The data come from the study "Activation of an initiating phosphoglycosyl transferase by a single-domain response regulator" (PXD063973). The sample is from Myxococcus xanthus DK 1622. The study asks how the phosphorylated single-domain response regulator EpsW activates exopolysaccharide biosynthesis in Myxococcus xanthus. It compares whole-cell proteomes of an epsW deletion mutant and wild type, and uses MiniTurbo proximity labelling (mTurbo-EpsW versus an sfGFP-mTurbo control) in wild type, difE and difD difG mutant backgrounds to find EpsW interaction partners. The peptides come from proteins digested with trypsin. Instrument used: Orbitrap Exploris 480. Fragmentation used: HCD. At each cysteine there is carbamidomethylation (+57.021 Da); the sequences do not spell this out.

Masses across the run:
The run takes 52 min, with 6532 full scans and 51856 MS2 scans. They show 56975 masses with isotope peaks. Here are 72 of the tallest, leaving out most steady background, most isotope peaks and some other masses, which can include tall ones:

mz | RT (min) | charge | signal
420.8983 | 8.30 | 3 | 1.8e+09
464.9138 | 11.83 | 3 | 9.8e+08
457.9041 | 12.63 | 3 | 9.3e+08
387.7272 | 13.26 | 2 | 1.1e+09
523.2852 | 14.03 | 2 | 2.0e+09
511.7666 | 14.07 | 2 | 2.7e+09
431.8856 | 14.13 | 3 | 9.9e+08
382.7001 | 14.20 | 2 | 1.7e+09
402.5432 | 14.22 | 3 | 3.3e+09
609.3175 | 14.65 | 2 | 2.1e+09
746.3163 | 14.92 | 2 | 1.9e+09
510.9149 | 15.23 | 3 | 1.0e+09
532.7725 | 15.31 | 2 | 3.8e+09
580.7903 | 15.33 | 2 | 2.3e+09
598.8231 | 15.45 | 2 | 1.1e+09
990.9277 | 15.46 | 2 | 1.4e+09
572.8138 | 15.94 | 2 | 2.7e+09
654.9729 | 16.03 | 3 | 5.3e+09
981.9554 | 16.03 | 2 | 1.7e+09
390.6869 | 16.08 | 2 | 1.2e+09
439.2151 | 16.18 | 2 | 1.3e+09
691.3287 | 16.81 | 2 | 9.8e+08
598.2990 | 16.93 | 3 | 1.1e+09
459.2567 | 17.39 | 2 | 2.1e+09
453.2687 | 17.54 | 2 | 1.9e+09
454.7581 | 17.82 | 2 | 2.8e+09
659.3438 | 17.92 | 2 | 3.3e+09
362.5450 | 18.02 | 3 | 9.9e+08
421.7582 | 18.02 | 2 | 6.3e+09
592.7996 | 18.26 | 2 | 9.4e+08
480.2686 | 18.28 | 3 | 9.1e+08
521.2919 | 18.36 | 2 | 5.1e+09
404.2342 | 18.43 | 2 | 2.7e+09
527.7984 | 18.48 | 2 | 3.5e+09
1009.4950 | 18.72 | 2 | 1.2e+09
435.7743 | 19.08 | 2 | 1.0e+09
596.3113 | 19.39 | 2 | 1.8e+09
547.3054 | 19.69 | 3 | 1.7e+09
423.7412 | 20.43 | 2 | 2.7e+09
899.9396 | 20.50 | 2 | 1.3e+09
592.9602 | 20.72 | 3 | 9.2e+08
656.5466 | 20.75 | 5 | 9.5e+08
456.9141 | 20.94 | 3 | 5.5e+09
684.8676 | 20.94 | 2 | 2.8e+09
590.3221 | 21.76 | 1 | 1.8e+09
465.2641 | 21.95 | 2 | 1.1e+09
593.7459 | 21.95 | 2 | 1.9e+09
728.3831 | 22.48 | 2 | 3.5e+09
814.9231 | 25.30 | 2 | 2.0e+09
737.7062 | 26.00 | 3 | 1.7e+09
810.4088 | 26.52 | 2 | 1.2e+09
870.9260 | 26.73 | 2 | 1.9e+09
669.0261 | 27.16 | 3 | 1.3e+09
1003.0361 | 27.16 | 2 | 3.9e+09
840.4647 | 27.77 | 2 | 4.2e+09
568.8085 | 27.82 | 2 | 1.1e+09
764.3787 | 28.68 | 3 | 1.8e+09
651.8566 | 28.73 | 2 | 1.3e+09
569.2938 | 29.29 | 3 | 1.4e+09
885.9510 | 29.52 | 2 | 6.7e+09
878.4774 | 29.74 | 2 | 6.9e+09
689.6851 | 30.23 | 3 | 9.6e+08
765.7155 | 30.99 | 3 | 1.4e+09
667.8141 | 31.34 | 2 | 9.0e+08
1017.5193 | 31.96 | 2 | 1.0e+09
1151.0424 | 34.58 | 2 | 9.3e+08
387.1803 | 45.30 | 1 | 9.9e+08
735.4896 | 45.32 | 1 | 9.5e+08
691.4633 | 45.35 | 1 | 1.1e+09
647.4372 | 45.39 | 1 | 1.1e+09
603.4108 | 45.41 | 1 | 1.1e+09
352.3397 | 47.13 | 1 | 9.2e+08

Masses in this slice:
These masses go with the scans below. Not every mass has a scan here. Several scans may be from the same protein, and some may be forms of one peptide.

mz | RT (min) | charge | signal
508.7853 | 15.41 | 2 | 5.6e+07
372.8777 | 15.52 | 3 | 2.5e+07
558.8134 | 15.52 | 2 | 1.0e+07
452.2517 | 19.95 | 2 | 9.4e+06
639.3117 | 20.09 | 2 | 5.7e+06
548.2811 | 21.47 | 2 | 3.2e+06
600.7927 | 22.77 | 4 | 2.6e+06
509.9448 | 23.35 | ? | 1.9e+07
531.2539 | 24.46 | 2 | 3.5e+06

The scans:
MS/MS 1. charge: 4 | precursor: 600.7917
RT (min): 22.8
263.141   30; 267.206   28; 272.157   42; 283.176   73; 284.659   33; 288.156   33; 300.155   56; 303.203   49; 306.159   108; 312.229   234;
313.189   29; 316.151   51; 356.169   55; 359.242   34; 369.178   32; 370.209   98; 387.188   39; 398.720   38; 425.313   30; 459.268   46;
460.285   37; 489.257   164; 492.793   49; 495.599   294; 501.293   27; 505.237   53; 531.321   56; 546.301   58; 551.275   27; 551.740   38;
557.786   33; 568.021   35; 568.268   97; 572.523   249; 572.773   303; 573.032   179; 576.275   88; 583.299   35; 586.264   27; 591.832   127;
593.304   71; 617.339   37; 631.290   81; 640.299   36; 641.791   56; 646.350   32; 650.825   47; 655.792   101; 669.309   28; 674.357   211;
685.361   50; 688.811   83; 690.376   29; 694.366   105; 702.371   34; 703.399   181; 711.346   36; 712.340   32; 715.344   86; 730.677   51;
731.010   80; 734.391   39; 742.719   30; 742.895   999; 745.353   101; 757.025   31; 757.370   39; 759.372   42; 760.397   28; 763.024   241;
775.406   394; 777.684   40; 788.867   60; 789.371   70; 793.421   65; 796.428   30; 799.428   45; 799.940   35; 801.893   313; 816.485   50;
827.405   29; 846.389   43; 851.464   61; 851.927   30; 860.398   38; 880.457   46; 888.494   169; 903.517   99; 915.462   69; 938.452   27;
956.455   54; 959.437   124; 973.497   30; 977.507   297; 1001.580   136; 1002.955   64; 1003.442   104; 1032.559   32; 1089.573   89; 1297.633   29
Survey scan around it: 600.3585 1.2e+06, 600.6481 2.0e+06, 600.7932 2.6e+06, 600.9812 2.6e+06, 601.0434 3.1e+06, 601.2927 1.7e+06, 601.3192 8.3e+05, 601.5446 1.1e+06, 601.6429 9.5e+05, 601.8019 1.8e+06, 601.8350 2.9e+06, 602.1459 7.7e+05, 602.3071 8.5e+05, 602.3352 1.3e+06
Peptide candidates: {"LPGKSPEDFEDAHPSFDATLAR": "99%"}
Protein: PilZ domain-containing protein (MXAN_0029, Q1DGB1)
Peak labels:
775.41 y7-H2O+
572.77 y21++++ 13C
977.51 y9+
572.52 y21++++
763.02 y21+++
489.26 y9++
959.44 y17++
306.16 int(AHP)
370.21 int(PGKS)
715.34 y13++
731.01 y20+++ 13C
283.18 int(PGK)
593.30 y11++
789.37 y14++ 13C
793.42 y7+
1002.96 y18++
788.87 y14++
531.32 y5+
730.68 y20+++
650.83 y12++
880.46 y8+
846.39 y15++
460.29 y4+
359.24 y3+
557.79 y10++
646.35 y6+
712.34 b13++
313.19 int(KSP)
Probably mixed in: SDIPGSLRDVAIAQSDR (3+), giving b3+ 316.15, y4+ 505.24, y5+ 576.28, y7+ 760.40

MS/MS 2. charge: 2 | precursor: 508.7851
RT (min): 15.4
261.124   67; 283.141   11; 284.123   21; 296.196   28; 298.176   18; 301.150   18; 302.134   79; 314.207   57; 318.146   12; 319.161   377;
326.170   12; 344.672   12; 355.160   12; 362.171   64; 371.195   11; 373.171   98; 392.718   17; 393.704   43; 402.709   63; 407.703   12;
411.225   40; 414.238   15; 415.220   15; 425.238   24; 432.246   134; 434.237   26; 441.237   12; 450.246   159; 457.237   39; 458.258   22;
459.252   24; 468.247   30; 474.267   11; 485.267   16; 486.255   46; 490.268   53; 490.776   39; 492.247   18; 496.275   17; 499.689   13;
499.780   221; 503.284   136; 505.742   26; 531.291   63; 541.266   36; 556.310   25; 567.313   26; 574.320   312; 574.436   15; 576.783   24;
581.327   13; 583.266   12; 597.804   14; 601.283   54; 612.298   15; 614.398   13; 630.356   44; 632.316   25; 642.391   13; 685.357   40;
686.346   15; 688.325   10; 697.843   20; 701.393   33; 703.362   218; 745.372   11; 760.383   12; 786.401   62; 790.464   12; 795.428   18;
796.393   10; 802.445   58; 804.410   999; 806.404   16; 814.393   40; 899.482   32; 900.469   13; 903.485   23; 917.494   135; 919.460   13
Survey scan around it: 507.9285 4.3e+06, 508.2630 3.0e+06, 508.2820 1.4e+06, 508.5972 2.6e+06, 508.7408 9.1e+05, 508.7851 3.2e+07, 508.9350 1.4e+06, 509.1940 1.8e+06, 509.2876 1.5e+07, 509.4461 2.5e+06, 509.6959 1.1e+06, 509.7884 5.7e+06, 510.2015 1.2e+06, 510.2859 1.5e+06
Peptide candidates: {"VLTEAAIN[Deamidated]GK": "85%"}
Protein: DNA-directed RNA polymerase subunit beta' (rpoC, Q1D7U2)
Peak labels:
804.41 y8+
319.16 y3+
574.32 y6+
499.78 precursor-H2O++
703.36 y7+
450.25 y9-H2O++
503.28 y5+
917.49 y9+
432.25 y4+
373.17 int(TEAA)
302.13 y3-NH3+
402.71 y8++
786.40 y8-H2O+
314.21 b3+
486.26 y5-NH3+
393.70 y8-H2O++
685.36 y7-H2O+
899.48 y9-H2O+
296.20 b3-H2O+
567.31 b6-H2O+
459.25 y9++
425.24 b4-H2O+
301.15 y3-H2O+
795.43 b8-H2O+
496.28 b5-H2O+
414.24 y4-H2O+
415.22 y4-NH3+
900.47 y9-NH3+
371.20 int(AAIN[Deamidated])

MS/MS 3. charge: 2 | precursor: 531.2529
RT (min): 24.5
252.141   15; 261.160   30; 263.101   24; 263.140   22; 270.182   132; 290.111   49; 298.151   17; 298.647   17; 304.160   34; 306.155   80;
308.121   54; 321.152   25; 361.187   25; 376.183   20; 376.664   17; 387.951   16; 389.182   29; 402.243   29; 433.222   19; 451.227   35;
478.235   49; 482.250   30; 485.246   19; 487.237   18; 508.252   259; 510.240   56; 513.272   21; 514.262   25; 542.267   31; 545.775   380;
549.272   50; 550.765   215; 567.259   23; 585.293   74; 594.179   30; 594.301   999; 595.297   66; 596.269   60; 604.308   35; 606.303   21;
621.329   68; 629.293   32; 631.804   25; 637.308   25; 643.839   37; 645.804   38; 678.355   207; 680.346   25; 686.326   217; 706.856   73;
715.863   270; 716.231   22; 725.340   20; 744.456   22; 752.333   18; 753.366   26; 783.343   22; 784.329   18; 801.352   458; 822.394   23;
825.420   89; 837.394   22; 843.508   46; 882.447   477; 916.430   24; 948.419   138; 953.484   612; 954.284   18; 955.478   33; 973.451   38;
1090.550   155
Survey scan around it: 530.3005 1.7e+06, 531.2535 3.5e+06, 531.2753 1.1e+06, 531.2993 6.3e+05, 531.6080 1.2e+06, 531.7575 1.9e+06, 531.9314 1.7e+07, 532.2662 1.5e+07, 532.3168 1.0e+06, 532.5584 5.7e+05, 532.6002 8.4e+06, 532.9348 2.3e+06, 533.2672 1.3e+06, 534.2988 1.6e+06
Peptide candidates: {"LFDGSGYFR": "90%"}
Protein: PilZ domain-containing protein (MXAN_0029, Q1DGB1)
Peak labels:
801.35 y7+
686.33 y6+
948.42 y8+
306.16 y5-H2O++
629.29 y5+
542.27 y4+
261.16 b2+
783.34 y7-H2O+
376.18 b3+
485.25 y3+
784.33 y7-NH3+

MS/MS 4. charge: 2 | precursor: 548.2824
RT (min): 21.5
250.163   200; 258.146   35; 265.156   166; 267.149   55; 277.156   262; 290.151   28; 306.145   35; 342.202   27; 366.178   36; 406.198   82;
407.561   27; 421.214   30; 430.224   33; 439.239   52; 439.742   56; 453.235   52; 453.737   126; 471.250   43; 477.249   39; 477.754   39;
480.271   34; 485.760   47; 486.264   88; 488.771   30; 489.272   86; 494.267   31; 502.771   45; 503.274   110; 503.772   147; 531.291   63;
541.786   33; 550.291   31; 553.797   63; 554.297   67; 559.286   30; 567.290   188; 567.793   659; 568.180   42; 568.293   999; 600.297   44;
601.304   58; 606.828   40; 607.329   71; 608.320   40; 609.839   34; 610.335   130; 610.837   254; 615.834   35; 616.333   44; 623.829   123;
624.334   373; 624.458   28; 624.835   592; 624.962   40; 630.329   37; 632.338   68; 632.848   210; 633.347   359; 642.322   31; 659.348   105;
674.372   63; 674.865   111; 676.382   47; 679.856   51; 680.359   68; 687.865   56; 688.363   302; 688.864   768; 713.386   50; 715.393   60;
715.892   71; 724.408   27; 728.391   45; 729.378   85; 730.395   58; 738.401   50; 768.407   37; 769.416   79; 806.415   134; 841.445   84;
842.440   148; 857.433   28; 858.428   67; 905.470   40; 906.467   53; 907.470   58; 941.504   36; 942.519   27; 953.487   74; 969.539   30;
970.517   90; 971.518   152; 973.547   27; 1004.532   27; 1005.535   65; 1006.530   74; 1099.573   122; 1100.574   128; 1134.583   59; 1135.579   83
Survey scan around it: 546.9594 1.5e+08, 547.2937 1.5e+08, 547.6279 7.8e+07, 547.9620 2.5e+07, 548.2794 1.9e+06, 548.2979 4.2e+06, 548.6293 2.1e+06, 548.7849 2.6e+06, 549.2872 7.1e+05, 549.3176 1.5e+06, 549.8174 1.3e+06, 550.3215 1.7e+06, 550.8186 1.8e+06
Peptide candidates: {"AAFFQQVER": "90%"}
Protein: PilZ domain-containing protein (MXAN_0029, Q1DGB1)
Peak labels:
806.42 y6+
659.35 y5+
953.49 y7+
531.29 y4+
477.75 y7++ 13C
477.25 y7++
642.32 y5-NH3+
290.15 b3+

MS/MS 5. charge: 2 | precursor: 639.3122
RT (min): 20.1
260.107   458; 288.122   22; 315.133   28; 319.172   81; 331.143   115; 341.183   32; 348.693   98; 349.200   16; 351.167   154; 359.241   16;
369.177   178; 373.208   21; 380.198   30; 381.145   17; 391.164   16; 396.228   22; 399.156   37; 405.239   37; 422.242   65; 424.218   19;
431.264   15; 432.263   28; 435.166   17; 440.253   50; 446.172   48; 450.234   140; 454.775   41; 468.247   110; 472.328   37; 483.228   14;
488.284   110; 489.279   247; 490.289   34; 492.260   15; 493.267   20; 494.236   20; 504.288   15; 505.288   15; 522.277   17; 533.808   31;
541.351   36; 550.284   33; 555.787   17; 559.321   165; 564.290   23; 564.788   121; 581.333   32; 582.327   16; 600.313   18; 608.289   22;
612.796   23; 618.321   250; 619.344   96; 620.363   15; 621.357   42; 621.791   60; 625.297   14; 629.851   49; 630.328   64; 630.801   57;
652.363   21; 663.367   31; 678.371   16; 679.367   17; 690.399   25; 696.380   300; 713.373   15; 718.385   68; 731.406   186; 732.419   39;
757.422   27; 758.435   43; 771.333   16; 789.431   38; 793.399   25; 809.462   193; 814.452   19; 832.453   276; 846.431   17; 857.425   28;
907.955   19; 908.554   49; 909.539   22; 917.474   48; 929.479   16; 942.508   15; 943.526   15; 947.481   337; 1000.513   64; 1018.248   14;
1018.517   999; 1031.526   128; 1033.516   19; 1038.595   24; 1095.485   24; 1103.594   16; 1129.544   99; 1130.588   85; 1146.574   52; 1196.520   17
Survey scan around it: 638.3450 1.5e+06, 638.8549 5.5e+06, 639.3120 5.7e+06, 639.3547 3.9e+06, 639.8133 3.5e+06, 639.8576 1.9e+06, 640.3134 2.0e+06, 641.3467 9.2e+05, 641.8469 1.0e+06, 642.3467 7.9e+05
Peptide candidates: {"MQADTLEGLSGR": "99%"}
Protein: PilZ domain-containing protein (MXAN_0029, Q1DGB1)
Peak labels:
1018.52 y10+
260.11 b2+
947.48 y9+
832.45 y8+
618.32 y6+
489.28 y5+
731.41 y7+
564.79 y11-H2O++
331.14 b3+
1129.54 y11-NH3+
319.17 y3+
1000.51 y10-H2O+
630.80 precursor-NH3++
1146.57 y11+
446.17 b4+
315.13 int(QAD)
600.31 y6-H2O+
771.33 b7-H2O+

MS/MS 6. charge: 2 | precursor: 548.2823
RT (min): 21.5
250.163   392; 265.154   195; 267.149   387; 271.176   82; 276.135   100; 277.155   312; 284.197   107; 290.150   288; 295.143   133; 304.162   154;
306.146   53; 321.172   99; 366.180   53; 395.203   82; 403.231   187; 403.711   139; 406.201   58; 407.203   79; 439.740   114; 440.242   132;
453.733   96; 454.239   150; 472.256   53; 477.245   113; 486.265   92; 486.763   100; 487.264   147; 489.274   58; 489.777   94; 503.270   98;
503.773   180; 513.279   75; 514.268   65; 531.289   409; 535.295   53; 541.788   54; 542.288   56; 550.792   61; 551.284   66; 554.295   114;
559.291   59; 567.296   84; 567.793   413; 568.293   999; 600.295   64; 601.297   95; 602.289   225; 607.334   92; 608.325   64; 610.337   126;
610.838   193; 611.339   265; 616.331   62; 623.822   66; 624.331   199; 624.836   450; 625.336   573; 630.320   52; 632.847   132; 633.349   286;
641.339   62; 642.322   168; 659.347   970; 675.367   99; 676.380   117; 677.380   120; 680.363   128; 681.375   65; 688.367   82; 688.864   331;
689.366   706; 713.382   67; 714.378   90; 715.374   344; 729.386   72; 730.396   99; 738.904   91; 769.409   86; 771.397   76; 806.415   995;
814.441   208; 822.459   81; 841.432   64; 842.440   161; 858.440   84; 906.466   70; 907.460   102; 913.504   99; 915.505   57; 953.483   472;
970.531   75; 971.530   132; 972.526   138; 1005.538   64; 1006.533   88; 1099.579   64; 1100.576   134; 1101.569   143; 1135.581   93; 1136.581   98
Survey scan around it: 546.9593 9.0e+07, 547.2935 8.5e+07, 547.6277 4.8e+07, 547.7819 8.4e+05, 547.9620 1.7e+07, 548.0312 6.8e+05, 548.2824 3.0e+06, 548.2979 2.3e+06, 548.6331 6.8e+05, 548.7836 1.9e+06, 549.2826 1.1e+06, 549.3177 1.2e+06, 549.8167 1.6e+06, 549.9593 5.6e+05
The same precursor as scan 4 and at about the same time. Shared peaks include that scan's b3+, y4+, y5+, y6+, y7+ and y7++.
Peptide candidates: {"AAFFQQVER": "99%"}
Protein: PilZ domain-containing protein (MXAN_0029, Q1DGB1)
Peak labels:
806.42 y6+
659.35 y5+
953.48 y7+
531.29 y4+
290.15 b3+
403.23 y3+
642.32 y5-NH3+
304.16 y2+
403.71 y6++
477.25 y7++
321.17 y5-H2O++
513.28 y4-H2O+
641.34 y5-H2O+
366.18 int(AFF)

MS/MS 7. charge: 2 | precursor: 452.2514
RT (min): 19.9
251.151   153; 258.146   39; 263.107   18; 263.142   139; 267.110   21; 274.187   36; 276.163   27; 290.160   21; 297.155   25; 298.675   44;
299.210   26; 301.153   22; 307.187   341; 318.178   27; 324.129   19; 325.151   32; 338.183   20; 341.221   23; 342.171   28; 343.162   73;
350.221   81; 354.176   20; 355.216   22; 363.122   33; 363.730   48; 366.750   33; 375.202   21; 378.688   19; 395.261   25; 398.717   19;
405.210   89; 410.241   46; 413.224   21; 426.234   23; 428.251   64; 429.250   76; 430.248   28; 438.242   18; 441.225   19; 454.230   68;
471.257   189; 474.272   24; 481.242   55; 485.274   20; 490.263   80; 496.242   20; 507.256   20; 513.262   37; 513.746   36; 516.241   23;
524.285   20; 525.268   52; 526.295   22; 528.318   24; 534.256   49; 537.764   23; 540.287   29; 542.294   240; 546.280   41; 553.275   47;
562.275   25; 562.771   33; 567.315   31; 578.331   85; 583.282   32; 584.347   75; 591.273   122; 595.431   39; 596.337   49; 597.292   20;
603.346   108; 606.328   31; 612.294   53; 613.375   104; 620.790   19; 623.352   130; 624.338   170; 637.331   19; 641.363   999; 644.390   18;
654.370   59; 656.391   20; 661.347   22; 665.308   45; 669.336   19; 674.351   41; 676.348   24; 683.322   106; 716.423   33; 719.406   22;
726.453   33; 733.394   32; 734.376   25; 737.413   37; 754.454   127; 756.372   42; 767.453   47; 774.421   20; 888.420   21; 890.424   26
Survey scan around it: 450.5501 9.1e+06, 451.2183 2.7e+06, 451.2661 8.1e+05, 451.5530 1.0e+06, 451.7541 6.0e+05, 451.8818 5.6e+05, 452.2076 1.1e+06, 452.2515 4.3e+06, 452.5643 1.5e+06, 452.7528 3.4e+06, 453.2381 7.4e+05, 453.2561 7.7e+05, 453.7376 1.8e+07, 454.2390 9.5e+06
Peptide candidates: {"GLKENVIM": "99%"}
Protein: DNA-directed RNA polymerase subunit beta' (rpoC, Q1D7U2)
Peak labels:
641.36 b6+
542.29 b5+
471.26 int(KENV)
624.34 b6-NH3+
263.14 y2+
623.35 b6-H2O+
754.45 b7+
343.16 int(ENV)
428.25 b4+
525.27 b5-NH3+
410.24 b4-H2O+
737.41 b7-NH3+
726.45 a7+
733.39 y6+
325.15 int(ENV-H2O)
299.21 b3+
485.27 int(LKEN)
524.29 b5-H2O+

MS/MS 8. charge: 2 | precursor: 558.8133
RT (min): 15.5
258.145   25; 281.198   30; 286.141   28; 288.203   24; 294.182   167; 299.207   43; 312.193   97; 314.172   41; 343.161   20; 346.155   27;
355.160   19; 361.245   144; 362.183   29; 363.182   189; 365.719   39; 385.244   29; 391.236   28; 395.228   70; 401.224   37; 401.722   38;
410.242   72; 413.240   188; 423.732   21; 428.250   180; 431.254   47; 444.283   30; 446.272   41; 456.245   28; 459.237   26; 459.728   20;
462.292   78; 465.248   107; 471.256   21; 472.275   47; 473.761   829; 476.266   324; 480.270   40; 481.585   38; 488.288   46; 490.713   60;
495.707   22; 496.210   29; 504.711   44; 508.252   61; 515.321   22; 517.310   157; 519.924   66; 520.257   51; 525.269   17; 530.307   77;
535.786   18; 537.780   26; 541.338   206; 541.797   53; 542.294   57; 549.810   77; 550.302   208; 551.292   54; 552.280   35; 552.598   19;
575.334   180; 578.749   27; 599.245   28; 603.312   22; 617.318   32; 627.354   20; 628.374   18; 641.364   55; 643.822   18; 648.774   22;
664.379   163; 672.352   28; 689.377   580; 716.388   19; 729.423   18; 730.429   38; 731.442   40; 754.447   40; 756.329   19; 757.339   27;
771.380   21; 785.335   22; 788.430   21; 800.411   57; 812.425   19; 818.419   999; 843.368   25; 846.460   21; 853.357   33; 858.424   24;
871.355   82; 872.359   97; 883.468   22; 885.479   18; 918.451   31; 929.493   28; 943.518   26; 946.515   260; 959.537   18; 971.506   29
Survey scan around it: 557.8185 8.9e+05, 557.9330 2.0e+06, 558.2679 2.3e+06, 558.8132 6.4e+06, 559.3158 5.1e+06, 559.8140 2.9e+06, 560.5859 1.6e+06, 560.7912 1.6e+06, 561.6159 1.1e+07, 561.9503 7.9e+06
Relative to scan 7, the neutral mass is about 213.12 Da heavier. The peaks in common include scan 7's b3+, b4+, b5+, b6+ and b7+. Shifted by that mass: that scan's y2+ to 476.27 (y4+ here), y6+ to 946.52 (y8+ here).
Peptide candidates: {"GLKENVIMGR": "99%"}
Protein: DNA-directed RNA polymerase subunit beta' (rpoC, Q1D7U2)
Peak labels:
818.42 y7+
473.76 y8++
689.38 y6+
476.27 y4+
946.52 y8+
550.30 precursor-NH3++
363.18 y3+
575.33 y5+
428.25 b4+
465.25 y8-NH3++
530.31 y9++
549.81 precursor-H2O++
410.24 b4-H2O+
542.29 b5+
800.41 y7-H2O+
641.36 b6+
299.21 b3+
754.45 b7+
401.22 int(VIMG)
281.20 b3-H2O+
456.25 int(ENVI)
672.35 y6-NH3+
929.49 y8-NH3+
346.16 y3-NH3+
459.24 y4-NH3+
258.15 int(KE)
471.26 int(KENV)
343.16 int(ENV)
885.48 b8+
525.27 b5-NH3+
Probably mixed in: DDRPDGGASHFASAIR (3+), giving y2+ 288.20, y4+ 446.27, y5+ 517.31, b5+ 599.25, y6+ 664.38, b9+ 871.36

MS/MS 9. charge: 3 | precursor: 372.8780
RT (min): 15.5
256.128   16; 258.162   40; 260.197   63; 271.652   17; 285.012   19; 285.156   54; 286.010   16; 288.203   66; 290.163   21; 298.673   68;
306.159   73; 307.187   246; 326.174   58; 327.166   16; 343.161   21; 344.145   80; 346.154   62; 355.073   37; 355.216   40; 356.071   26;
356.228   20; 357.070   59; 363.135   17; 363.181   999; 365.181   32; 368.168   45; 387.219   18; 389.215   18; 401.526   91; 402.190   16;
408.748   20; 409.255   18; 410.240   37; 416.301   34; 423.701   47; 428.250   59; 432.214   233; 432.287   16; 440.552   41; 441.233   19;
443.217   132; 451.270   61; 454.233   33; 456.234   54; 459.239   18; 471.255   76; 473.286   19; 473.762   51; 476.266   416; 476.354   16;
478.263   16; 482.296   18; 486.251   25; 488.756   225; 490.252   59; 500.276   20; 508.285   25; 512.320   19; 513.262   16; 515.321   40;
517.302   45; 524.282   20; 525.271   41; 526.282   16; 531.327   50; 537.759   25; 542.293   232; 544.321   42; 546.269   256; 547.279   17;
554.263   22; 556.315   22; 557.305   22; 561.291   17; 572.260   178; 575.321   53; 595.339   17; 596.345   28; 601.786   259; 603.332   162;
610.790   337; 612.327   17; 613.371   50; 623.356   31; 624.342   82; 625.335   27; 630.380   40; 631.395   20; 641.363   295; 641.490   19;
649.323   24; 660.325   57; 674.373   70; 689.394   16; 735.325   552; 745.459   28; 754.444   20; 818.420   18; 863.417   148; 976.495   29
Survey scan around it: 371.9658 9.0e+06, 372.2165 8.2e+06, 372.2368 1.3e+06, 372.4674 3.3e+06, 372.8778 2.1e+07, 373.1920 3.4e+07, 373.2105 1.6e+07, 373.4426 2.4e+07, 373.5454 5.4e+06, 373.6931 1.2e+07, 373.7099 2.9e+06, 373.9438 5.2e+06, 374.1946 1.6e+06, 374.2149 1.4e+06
Same neutral mass as scan 8, in a different charge state and at about the same time. The peaks in common include that scan's b4+, b5+, b6+, b7+, y3+, y4+, y7+ and y8++.
Peptide candidates: {"GLKENVIMGR": "98%"}
Protein: DNA-directed RNA polymerase subunit beta' (rpoC, Q1D7U2)
Peak labels:
363.18 y3+
476.27 y4+
641.36 b6+
542.29 b5+
624.34 b6-NH3+
471.26 int(KENV)
346.15 y3-NH3+
428.25 b4+
473.76 y8++
613.37 a6+
525.27 b5-NH3+
410.24 b4-H2O+
623.36 b6-H2O+
343.16 int(ENV)
524.28 b5-H2O+
754.44 b7+
818.42 y7+
459.24 y4-NH3+
271.65 b5++
Probably mixed in: VKGAPDTATLDKLR (4+), giving y2+ 288.20, b4+ 356.23, y3+ 416.30, y4+ 531.33, y6+ 745.46

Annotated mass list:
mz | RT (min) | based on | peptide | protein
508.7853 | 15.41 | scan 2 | VLTEAAIN[Deamidated]GK | rpoC
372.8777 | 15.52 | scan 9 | GLKENVIMGR | rpoC
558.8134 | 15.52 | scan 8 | GLKENVIMGR | rpoC
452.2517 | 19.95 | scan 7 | GLKENVIM | rpoC
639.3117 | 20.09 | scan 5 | MQADTLEGLSGR | PilZ domain-containing protein (Q1DGB1)
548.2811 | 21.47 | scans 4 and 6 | AAFFQQVER | PilZ domain-containing protein (Q1DGB1)
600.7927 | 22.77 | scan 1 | LPGKSPEDFEDAHPSFDATLAR | PilZ domain-containing protein (Q1DGB1)
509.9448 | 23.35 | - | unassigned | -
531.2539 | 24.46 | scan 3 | LFDGSGYFR | PilZ domain-containing protein (Q1DGB1)

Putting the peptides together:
- Scans 1, 3, 4, 5 and 6: 4 peptides of PilZ domain-containing protein (MXAN_0029, Q1DGB1). These scans cover residues 15-26, 366-396 and 531-539 of its 693 residues.
- Scans 2, 7, 8 and 9: 3 peptides of DNA-directed RNA polymerase subunit beta' (rpoC, Q1D7U2). These scans cover residues 1322-1331 and 1337-1346 of its 1403 residues.